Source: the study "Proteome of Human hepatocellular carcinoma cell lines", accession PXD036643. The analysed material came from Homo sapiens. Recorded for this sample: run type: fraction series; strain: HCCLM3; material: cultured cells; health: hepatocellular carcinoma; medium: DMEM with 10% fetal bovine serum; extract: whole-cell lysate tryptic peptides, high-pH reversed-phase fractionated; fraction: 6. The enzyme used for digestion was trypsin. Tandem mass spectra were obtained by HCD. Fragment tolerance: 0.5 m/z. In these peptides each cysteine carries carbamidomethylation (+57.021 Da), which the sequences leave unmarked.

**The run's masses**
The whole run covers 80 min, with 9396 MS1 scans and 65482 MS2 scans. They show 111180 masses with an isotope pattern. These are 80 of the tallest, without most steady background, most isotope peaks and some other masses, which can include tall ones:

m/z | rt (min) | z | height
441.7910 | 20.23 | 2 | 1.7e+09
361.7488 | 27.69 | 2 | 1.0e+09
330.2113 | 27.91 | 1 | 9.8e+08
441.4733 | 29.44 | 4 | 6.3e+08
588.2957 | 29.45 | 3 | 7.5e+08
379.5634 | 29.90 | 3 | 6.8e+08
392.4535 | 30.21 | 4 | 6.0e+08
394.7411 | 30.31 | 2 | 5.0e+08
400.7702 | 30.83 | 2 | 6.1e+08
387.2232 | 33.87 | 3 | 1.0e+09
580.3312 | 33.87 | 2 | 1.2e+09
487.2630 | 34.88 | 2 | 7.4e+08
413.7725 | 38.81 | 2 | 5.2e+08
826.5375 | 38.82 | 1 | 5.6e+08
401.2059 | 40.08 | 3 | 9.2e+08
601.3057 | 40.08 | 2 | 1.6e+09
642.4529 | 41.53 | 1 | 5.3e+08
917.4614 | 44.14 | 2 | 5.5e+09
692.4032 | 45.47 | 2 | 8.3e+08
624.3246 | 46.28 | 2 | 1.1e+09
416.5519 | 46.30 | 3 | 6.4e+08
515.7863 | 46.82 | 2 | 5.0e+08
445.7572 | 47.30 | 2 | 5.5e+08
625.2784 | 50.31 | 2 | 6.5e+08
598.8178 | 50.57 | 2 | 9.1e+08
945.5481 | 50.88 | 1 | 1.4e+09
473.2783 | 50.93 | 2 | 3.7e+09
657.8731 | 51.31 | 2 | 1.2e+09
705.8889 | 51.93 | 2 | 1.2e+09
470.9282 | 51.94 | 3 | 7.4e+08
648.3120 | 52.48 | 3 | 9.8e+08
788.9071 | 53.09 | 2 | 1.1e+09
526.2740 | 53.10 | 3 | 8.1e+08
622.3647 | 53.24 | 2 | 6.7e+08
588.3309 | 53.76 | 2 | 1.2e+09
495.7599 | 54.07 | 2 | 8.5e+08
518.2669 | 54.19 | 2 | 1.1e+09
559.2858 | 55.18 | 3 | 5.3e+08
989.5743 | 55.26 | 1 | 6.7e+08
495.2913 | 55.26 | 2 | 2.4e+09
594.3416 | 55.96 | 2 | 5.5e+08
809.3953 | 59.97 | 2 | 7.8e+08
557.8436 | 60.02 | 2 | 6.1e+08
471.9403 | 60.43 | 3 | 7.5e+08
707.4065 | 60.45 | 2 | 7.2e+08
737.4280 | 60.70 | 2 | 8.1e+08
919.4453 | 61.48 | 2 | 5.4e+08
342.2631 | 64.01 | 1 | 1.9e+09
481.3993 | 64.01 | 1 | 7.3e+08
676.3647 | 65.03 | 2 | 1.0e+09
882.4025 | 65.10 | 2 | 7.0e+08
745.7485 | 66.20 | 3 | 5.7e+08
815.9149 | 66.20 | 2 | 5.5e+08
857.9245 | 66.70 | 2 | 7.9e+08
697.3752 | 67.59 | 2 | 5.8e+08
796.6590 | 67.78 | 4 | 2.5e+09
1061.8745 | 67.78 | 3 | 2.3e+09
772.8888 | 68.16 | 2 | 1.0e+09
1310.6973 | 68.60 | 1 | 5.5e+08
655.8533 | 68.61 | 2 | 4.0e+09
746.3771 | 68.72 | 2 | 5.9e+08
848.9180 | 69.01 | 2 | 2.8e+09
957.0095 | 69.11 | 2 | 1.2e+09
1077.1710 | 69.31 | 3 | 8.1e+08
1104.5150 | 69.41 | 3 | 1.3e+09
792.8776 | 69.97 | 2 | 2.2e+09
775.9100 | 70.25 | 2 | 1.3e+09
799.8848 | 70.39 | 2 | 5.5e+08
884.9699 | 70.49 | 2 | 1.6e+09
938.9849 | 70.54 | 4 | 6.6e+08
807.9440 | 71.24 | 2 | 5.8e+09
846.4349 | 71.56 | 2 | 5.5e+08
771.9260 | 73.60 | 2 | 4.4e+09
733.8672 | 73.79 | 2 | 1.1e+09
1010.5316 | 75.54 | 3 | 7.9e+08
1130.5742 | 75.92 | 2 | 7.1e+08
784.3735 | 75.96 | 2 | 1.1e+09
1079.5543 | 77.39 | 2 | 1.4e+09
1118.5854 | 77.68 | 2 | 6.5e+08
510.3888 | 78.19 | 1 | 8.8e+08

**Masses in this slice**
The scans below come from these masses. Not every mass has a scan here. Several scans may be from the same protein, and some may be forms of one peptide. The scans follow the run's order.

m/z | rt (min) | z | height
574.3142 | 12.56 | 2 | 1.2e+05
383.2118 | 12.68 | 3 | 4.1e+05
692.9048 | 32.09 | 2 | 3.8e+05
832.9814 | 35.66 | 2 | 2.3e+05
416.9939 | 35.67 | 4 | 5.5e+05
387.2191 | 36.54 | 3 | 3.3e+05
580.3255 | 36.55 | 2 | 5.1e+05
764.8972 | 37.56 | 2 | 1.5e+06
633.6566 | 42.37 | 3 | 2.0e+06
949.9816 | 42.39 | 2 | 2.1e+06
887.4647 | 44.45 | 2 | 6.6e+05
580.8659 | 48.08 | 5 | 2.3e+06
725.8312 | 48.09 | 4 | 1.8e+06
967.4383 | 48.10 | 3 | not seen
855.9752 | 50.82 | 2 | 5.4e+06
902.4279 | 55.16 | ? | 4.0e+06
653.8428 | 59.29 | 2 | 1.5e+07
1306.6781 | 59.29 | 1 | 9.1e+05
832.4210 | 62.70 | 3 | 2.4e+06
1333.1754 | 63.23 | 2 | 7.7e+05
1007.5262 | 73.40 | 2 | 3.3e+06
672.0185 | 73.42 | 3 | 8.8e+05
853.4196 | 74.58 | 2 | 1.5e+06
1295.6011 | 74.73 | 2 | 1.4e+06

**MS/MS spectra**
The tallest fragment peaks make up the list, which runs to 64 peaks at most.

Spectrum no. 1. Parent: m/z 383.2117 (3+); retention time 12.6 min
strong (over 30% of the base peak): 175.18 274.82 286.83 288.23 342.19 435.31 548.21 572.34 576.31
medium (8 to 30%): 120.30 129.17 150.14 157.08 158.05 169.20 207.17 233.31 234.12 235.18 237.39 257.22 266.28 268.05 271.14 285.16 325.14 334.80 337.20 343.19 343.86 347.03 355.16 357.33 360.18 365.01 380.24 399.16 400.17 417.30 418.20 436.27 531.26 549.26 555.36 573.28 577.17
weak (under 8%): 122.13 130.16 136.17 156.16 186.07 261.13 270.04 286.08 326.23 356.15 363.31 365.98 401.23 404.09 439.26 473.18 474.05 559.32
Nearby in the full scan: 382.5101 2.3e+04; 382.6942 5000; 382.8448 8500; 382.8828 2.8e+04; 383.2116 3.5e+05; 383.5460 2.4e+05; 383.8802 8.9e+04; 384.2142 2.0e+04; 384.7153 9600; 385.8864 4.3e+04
Peak assignments: y1 at 175.18, y2 at 288.23, y3 at 435.31, y4 at 572.34, y4 2+ at 286.83, y5 2+ at 355.16, b2 at 186.07, b3 at 342.19, b4 at 439.26, b5 at 576.31, b6 2+ at 357.33, y1-H2O at 157.08, y3-H2O at 417.30, b3-NH3 at 325.14, b5-NH3 at 559.32, y3 M+1 at 436.27, y4 M+1 at 573.28, b5 M+1 at 577.17
Assignment: GQRPHHFLR (99%)
Source protein: Tryptophan--tRNA ligase, cytoplasmic (WARS1, P23381)

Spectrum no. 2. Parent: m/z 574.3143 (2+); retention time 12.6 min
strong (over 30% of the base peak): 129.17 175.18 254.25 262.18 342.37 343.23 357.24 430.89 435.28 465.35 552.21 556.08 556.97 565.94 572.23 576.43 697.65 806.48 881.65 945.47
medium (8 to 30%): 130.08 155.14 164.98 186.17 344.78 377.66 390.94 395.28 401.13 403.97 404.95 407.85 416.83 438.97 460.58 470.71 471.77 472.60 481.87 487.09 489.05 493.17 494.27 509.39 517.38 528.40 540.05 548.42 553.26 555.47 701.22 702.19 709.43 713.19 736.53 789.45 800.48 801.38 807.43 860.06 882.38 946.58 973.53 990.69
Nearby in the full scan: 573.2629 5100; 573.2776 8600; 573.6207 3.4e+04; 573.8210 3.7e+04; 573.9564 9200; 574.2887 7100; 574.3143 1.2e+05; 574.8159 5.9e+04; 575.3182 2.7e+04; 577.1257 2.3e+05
The same neutral mass as scan 1, at another charge and at about the same time. The peaks in common include scan 1's b2, b3, b5, b6 2+, y1, y3 and y4.
Peak assignments: y1 at 175.18, y3 at 435.28, y4 at 572.23, y5 at 709.43, y6 at 806.48, y6 2+ at 403.97, y7 2+ at 481.87, b2 at 186.17, b3 at 342.37, b5 at 576.43, b6 2+ at 357.24, b7 2+ at 430.89, b8 at 973.53, y6-NH3 at 789.45, y6 M+1 at 807.43
Assignment: GQRPHHFLR (99%)
Source protein: Tryptophan--tRNA ligase, cytoplasmic (WARS1, P23381)

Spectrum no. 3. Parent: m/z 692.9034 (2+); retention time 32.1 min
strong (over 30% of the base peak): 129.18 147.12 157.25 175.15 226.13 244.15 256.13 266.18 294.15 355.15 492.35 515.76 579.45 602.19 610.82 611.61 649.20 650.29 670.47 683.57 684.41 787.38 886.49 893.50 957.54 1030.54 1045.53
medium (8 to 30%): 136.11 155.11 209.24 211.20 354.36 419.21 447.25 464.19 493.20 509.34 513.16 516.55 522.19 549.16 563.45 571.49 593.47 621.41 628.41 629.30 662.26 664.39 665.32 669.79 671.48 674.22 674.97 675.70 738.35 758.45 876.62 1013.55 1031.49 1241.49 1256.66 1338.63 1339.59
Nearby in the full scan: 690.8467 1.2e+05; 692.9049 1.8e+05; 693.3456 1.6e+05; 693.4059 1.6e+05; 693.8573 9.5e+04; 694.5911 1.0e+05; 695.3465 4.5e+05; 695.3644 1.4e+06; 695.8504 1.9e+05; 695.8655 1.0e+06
Peak assignments: y1 at 147.12, y2 at 244.15, y4 at 509.34, y7 2+ at 419.21, y8 at 893.50, y8 2+ at 447.25, y9 at 1030.54, y9 2+ at 515.76, y12 2+ at 664.39, b3 at 256.13, b4 at 355.15, b5 at 492.35, b6 at 549.16, b7 at 662.26, b10 at 1013.55, b11 2+ at 571.49, y2-H2O at 226.13, a5 at 464.19, a2 or y1-H2O at 129.18, parent-H2O 2+ at 683.57, y9 M+1 at 1031.49
Assignment: GVVVHGLTLHQPK (98%)
Source protein: Kinesin-like protein KIF18A (KIF18A, Q8NI77)

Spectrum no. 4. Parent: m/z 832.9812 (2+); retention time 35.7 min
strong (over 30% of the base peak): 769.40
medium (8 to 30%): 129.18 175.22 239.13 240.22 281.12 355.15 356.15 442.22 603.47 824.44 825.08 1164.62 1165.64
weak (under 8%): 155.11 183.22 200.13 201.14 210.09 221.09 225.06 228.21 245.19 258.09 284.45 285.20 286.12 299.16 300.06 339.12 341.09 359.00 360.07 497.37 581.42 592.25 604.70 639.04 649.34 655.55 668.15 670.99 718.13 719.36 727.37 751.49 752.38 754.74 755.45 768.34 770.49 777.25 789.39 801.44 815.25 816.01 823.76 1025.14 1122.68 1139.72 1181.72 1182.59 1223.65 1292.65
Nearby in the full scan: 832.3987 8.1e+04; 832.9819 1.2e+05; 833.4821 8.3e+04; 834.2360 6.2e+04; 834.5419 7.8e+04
Peak assignments: y1 at 175.22, y4 at 442.22, y6 at 668.15, y10 at 1181.72, y11 2+ at 655.55, y12 2+ at 719.36, y13 2+ at 769.40, b2 at 228.21, b5 at 581.42, b10 at 1223.65, y10-NH3 at 1164.62, y11-NH3 at 1292.65, b2-H2O at 210.09, b3-NH3 at 339.12, b10-H2O 2+ at 603.47, a2 at 200.13, y10-NH3 M+1 at 1165.64, y10 M+1 at 1182.59
Assignment: QVQKPFLRPELGPR (99%)
Source protein: Ubiquitin conjugation factor E4 B (UBE4B, O95155)

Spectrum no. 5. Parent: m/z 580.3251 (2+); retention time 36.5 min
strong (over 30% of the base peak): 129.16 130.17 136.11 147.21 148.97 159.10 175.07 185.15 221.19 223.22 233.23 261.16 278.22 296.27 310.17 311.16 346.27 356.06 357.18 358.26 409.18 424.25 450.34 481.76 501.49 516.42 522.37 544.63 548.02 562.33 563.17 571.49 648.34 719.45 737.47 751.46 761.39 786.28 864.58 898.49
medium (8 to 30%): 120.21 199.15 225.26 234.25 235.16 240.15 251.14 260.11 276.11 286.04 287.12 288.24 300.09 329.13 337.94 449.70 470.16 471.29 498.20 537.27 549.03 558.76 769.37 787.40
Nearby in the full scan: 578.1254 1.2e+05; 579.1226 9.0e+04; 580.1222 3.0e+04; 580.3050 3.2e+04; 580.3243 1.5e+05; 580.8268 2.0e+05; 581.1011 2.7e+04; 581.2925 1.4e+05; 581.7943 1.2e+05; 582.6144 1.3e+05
Peak assignments: y1 at 147.21, y2 at 310.17, y6 at 751.46, y7 at 864.58, y8 2+ at 501.49, b2 at 159.10, b3 at 296.27, b4 at 409.18, b5 at 522.37, b7 at 737.47, y1-H2O at 129.16, b3-H2O at 278.22, b7-H2O at 719.45, parent-H2O 2+ at 571.49, immonium Y at 136.11
Assignment: ASHLLNTLYK (99%)
Source protein: Gamma-tubulin complex component 5 (TUBGCP5, Q96RT8)

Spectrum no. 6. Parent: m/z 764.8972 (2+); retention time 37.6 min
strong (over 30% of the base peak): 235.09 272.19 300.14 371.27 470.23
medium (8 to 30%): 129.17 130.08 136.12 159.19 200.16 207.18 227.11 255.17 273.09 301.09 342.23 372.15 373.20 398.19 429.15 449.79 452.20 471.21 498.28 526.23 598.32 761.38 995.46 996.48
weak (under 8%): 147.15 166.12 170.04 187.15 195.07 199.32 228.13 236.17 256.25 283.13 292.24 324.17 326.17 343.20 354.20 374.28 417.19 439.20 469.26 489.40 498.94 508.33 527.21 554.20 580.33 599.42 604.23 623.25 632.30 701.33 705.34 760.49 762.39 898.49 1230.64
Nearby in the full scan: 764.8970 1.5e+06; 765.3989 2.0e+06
Peak assignments: y1 at 147.15, y3 at 373.20, y4 at 470.23, y5 at 598.32, y6 at 761.38, y7 at 898.49, y7 2+ at 449.79, y8 at 995.46, y8 2+ at 498.28, b2 at 300.14, b3 at 371.27, y1-H2O at 129.17, y1-NH3 at 130.08, y4-H2O at 452.20, y5-H2O at 580.33, b2-NH3 at 283.13, b3-NH3 at 354.20, a2 at 272.19, immonium Y at 136.12, b3 M+1 at 372.15, y3 M+1 at 374.28, y4 M+1 at 471.21, y5 M+1 at 599.42, y6 M+1 at 762.39
Assignment: WLAYPHYKPPEK (99%)
Source protein: Prenylcysteine oxidase 1 (PCYOX1, Q9UHG3)

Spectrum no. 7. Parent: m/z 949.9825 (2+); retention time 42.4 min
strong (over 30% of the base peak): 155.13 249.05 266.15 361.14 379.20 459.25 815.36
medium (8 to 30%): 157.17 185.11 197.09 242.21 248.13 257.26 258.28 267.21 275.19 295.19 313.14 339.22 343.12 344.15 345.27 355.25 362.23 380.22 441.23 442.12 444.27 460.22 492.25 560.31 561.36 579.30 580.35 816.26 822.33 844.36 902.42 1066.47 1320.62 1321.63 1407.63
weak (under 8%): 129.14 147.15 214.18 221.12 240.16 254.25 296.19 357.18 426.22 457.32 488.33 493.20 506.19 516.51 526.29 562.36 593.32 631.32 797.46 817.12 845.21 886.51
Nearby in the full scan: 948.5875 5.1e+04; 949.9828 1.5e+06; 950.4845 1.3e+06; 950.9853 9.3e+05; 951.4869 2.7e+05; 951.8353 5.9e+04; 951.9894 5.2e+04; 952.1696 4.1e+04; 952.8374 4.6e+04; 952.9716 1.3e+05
Peak assignments: y1 at 147.15, y2 at 275.19, y4 at 459.25, y5 at 560.31, y6 at 631.32, y8 at 815.36, y9 at 902.42, y13 at 1320.62, y14 at 1407.63, b2 at 266.15, b3 at 379.20, b4 at 492.25, b5 at 579.30, y1-H2O at 129.14, y3-H2O at 344.15, y4-H2O at 441.23, y8-H2O at 797.46, b2-H2O at 248.13, b2-NH3 at 249.05, b3-H2O at 361.14, b5-H2O at 561.36, b10-H2O at 1066.47, b3 M+1 at 380.22, y4 M+1 at 460.22, b4 M+1 at 493.20, y8 M+1 at 816.26
Assignment: HQLLSPSSFSPSATPSQK (99%)
Source protein: DNA polymerase alpha subunit B (POLA2, Q14181)

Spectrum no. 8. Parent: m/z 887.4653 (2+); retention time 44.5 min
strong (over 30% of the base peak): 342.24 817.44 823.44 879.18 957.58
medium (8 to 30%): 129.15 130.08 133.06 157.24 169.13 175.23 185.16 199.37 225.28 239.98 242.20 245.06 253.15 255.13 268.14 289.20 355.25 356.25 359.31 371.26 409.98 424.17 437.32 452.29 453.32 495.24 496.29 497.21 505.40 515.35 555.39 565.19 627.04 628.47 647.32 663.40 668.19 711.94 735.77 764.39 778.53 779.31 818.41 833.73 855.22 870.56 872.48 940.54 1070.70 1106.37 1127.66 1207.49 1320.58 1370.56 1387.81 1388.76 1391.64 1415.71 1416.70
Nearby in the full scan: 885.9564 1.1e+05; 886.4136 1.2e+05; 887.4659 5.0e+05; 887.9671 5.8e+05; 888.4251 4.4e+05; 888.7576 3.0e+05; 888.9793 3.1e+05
Peak assignments: y1 at 175.23, y3 at 359.31, y5 at 647.32, y7 at 817.44, y10 at 1106.37, y11 at 1207.49, y12 at 1320.58, y13 at 1391.64, b9 at 957.58, b10 at 1070.70, b11 at 1127.66, b13 at 1415.71, y1-H2O at 157.24, y3-NH3 at 342.24, b2-NH3 at 253.15, b4-NH3 at 437.32, b9-NH3 at 940.54, a1 at 129.15, a2 at 242.20, a3 at 355.25, y7 M+1 at 818.41, b13 M+1 at 1416.70
Assignment: RLLALTSSDLGCQPSR (99%)
Source protein: Transmembrane protein 192 (TMEM192, Q8IY95)

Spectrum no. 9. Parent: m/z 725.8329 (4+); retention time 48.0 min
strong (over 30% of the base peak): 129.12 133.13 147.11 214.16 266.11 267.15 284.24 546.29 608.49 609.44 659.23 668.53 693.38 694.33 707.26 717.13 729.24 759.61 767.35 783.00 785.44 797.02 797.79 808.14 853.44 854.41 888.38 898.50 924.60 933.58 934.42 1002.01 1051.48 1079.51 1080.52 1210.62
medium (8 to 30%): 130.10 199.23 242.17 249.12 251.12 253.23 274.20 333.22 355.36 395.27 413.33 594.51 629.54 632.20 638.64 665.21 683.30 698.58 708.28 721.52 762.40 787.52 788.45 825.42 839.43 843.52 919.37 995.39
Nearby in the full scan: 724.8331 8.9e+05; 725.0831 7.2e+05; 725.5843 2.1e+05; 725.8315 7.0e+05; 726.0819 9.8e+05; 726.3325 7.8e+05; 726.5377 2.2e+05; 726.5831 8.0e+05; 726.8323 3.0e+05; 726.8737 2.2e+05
Peak assignments: y1 at 147.11, y2 at 284.24, y3 at 413.33, y6 at 785.44, y7 at 898.50, y16 3+ at 683.30, b4 at 546.29, b5 at 693.38, b8 at 1079.51, b11 2+ at 717.13, b12 2+ at 797.02, b14 2+ at 933.58, b15 2+ at 1002.01, b15 3+ at 668.53, b17 3+ at 759.61, y1-H2O at 129.12, y3-H2O at 395.27, b2-NH3 at 253.23, a2 at 242.17, a6 at 825.42, b6 or b13 2+ at 853.44, parent-H2O 4+ at 721.52, b5 M+1 at 694.33, b8 M+1 at 1080.52
Assignment: LREFFCPEHSECICHICLVEHK (99%)
Source protein: E3 ubiquitin/ISG15 ligase TRIM25 (TRIM25, Q14258)

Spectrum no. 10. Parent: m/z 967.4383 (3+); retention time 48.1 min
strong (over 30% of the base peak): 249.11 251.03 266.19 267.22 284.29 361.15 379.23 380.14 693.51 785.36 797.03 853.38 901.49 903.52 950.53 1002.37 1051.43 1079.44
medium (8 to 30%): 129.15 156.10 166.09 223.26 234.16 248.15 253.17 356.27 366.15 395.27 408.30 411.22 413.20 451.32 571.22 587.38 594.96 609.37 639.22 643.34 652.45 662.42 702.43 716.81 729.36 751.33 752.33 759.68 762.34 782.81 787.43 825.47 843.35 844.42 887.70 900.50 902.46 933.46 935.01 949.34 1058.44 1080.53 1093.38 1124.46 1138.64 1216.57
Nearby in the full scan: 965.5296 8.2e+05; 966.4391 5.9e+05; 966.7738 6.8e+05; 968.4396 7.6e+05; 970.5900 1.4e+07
Same neutral mass as scan 9, in a different charge state and at about the same time. Recurring here: that scan's b5, b8, b11 2+, b12 2+, b15 2+, y2, y3 and y6.
Peak assignments: y2 at 284.29, y3 at 413.20, y6 at 785.36, y13 2+ at 843.35, b5 at 693.51, b7 at 950.53, b8 at 1079.44, b9 at 1216.57, b10 2+ at 652.45, b11 2+ at 716.81, b12 2+ at 797.03, b15 2+ at 1002.37, b16 2+ at 1058.44, b17 2+ at 1138.64, y1-H2O at 129.15, y2-H2O at 266.19, y3-H2O at 395.27, b2-NH3 at 253.17, b13-H2O 2+ at 844.42, b6 or b13 2+ at 853.38, b14 2+ or b7-NH3 at 933.46, b8 M+1 at 1080.53
Assignment: LREFFCPEHSECICHICLVEHK (99%)
Source protein: E3 ubiquitin/ISG15 ligase TRIM25 (TRIM25, Q14258)

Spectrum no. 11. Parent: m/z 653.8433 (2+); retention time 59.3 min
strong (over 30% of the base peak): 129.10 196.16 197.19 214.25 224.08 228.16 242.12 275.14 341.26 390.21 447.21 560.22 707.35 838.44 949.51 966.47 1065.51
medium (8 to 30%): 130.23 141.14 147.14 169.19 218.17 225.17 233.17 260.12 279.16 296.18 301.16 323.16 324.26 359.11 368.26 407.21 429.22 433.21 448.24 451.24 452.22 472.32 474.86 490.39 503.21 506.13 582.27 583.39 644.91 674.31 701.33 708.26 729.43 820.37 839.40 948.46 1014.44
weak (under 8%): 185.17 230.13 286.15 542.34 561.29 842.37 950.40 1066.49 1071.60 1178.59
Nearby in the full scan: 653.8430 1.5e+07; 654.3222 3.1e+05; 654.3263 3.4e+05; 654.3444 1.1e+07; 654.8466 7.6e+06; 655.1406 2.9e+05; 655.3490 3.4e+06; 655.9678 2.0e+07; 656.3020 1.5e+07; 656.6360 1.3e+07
Peak assignments: y1 at 147.14, y2 at 218.17, y3 at 275.14, y4 at 390.21, y5 at 447.21, y6 at 560.22, y7 at 707.35, y8 at 838.44, y9 at 966.47, y10 at 1065.51, y11 at 1178.59, b2 at 242.12, b3 at 341.26, y1-H2O at 129.10, y5-H2O at 429.22, y6-H2O at 542.34, y8-H2O at 820.37, y9-H2O at 948.46, y9-H2O 2+ at 474.86, b2-H2O at 224.08, b3-H2O at 323.16, b3-NH3 at 324.26, b4-H2O at 451.24, b4-NH3 at 452.22, b5-H2O at 582.27, b6-H2O at 729.43, b7-H2O at 842.37, b9-H2O at 1014.44, b10-H2O at 1071.60, a2 at 214.25, parent-H2O 2+ at 644.91, y5 M+1 at 448.24, y6 M+1 at 561.29, y7 M+1 at 708.26, y8 M+1 at 839.40, y10 M+1 at 1066.49
Assignment: QLVQMFIGDGAK (99%)
Source protein: 26S proteasome regulatory subunit 6A (PSMC3, P17980)

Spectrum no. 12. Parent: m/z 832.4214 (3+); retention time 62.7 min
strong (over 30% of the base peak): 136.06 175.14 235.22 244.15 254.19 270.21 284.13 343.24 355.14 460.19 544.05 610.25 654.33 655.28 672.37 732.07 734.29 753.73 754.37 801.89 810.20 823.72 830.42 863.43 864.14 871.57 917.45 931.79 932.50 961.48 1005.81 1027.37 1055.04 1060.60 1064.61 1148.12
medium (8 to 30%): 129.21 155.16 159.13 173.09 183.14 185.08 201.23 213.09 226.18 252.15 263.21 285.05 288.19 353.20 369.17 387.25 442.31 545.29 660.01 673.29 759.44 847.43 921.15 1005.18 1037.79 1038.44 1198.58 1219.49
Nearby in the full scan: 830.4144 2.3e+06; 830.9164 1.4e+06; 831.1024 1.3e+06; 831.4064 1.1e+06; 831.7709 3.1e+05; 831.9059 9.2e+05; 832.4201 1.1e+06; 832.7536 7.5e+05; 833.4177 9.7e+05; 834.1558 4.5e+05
Peak assignments: y1 at 175.14, y4 at 460.19, y6 at 672.37, y7 at 759.44, y8 at 830.42, y9 at 917.45, y10 at 1064.61, y16 2+ at 863.43, y17 2+ at 931.79, y18 2+ at 1005.81, y19 2+ at 1055.04, y21 2+ at 1148.12, y22 2+ at 1198.58, b2 at 201.23, b4 at 387.25, b11 at 1219.49, b11 2+ at 610.25, y2-H2O at 270.21, y4-H2O at 442.31, b2-H2O at 183.14, b4-H2O at 369.17, a2 at 173.09, y2 or b3 at 288.19
Assignment: VTSVVFHPSQDLVFSASPDATIR with a sodium ion in place of a proton (+21.982 Da); the site is not settled (90%)
Source protein: Pre-mRNA-processing factor 19 (PRPF19, Q9UMS4)

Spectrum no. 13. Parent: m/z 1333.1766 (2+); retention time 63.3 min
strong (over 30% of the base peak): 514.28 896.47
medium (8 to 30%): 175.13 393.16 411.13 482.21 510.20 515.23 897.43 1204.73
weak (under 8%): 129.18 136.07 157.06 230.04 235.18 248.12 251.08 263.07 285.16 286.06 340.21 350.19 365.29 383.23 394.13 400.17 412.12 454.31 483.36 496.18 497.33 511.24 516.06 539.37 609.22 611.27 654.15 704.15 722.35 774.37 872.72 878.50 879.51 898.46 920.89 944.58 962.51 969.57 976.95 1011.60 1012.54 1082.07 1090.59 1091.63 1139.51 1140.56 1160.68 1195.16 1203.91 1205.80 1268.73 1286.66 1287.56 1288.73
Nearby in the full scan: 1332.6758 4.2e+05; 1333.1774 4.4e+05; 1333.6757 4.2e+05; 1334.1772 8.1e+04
Peak assignments: no ion series assigned
Assignment: unidentified

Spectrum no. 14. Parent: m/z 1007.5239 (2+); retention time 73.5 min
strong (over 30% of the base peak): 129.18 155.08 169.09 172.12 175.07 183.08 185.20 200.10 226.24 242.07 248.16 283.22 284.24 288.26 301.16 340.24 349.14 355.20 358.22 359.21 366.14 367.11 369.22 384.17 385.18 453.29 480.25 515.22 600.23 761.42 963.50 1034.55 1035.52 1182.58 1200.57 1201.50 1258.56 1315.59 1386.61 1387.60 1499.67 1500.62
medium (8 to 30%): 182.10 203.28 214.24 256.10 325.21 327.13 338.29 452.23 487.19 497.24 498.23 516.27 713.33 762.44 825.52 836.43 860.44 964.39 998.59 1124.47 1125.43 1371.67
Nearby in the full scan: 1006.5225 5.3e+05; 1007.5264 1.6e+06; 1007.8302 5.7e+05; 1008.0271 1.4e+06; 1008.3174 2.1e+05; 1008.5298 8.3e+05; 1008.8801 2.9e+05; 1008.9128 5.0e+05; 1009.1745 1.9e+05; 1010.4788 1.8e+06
Peak assignments: y2 at 248.16, y5 at 600.23, y6 at 713.33, y7 at 860.44, y10 at 1200.57, y11 at 1315.59, y12 at 1386.61, y13 at 1499.67, b2 at 200.10, b3 at 301.16, b5 at 515.22, b2-H2O at 182.10, b4-H2O at 384.17, b5-H2O at 497.24, a2 at 172.12, a5 at 487.19, parent-H2O 2+ at 998.59, y10 M+1 at 1201.50, y12 M+1 at 1387.60, y13 M+1 at 1500.62
Assignment: QATTIIADNIIFLSDQTK, carrying a sodium ion in place of a proton (+21.982 Da) at an undetermined site (90%)
Source protein: Single-stranded DNA-binding protein, mitochondrial (SSBP1, Q04837)

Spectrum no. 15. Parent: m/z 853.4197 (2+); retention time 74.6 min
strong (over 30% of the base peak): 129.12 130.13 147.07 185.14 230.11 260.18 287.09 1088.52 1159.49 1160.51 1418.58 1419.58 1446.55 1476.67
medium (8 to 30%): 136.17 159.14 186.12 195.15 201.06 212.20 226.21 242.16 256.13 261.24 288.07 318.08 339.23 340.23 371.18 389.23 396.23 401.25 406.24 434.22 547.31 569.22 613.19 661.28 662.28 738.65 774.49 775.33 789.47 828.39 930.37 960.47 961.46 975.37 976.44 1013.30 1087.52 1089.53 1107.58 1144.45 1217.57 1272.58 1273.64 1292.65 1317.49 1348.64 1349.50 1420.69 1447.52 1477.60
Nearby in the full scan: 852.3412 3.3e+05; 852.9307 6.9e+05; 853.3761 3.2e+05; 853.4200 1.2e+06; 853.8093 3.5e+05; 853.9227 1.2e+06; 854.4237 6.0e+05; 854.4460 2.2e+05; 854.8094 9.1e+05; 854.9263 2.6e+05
Peak assignments: y1 at 147.07, y2 at 260.18, y3 at 389.23, y8 at 828.39, y9 at 975.37, y10 at 1088.52, y11 at 1159.49, y12 at 1272.58, y14 at 1476.67, b2 at 230.11, b3 at 287.09, b4 at 434.22, b13 at 1317.49, b14 at 1446.55, y1-H2O at 129.12, y2-H2O at 242.16, y3-H2O at 371.18, b2-H2O at 212.20, y5 or b5 at 547.31, y10 M+1 at 1089.53, y11 M+1 at 1160.51, y12 M+1 at 1273.64, b14 M+1 at 1447.52, y14 M+1 at 1477.60
Assignment: TQGFLALFSGDTGEIK, carrying a sodium ion in place of a proton (+21.982 Da) at an undetermined site (90%)
Source protein: RuvB-like 2 (RUVBL2, Q9Y230)

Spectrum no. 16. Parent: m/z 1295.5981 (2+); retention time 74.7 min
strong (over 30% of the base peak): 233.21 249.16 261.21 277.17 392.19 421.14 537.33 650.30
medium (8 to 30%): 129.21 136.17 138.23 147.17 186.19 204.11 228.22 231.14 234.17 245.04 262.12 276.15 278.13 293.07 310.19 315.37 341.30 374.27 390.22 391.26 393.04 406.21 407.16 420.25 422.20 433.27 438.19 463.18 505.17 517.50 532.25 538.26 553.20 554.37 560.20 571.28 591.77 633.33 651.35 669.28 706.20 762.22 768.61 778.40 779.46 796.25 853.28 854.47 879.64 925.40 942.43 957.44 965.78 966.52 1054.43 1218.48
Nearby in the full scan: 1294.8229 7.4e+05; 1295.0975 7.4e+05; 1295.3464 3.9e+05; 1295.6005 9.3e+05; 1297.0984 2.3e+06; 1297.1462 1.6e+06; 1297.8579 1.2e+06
Peak assignments: y1 at 147.17, y2 at 310.19, y3 at 438.19, y4 at 537.33, y6 at 779.46, y7 at 942.43, b2 at 277.17, b3 at 390.22, b8 at 966.52, y3-H2O at 420.25, a2 at 249.16, y5-NH3 or b5-NH3 at 633.33, b5 or y5 at 650.30, immonium Y at 136.17, y4 M+1 at 538.26
Assignment: EFIPYMANEYNFQYELVQYK selected as M+1 (45%) / EFIPYMANEYNFQ(+0.98)YELVQYK (35%)
The extra dalton could be deamidation or an isotope peak.
Source protein: UDP-glucose:glycoprotein glucosyltransferase 1 (UGGT1, Q9NYU2), if the peptide is right

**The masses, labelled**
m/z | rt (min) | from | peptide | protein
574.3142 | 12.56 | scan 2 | GQRPHHFLR | WARS1
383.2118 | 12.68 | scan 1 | GQRPHHFLR | WARS1
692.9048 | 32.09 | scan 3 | GVVVHGLTLHQPK | KIF18A
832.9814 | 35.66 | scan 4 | QVQKPFLRPELGPR | UBE4B
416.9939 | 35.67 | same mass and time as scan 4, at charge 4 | QVQKPFLRPELGPR | UBE4B
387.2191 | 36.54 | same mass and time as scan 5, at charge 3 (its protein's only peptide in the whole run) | ASHLLNTLYK | TUBGCP5 (rests on one peptide)
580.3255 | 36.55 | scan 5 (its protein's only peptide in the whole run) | ASHLLNTLYK | TUBGCP5 (rests on one peptide)
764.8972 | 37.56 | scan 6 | WLAYPHYKPPEK | PCYOX1
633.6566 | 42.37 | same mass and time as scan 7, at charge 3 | HQLLSPSSFSPSATPSQK | POLA2
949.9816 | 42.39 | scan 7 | HQLLSPSSFSPSATPSQK | POLA2
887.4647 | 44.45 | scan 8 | RLLALTSSDLGCQPSR | TMEM192
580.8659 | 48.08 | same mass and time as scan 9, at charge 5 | LREFFCPEHSECICHICLVEHK | TRIM25
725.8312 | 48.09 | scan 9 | LREFFCPEHSECICHICLVEHK | TRIM25
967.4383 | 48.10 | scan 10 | LREFFCPEHSECICHICLVEHK | TRIM25
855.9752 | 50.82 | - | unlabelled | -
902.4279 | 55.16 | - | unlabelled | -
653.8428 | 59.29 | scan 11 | QLVQMFIGDGAK | PSMC3
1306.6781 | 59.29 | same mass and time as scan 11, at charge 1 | QLVQMFIGDGAK | PSMC3
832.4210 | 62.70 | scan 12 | VTSVVFHPSQDLVFSASPDATIR, carrying a sodium ion in place of a proton (+21.982 Da) at an undetermined site | PRPF19
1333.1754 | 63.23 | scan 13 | unlabelled | -
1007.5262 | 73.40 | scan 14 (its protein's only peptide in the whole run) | QATTIIADNIIFLSDQTK + a sodium ion in place of a proton (+21.982 Da) (site open) | SSBP1 (rests on one peptide)
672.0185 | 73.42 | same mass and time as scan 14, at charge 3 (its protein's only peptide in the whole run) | QATTIIADNIIFLSDQTK + a sodium ion in place of a proton (+21.982 Da) (site open) | SSBP1 (rests on one peptide)
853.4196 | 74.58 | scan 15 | TQGFLALFSGDTGEIK and a sodium ion in place of a proton (+21.982 Da), position not fixed by the fragments | RUVBL2
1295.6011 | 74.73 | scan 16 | EFIPYMANEYNFQYELVQYK selected as M+1 (only a guess) | UGGT1, if the peptide is right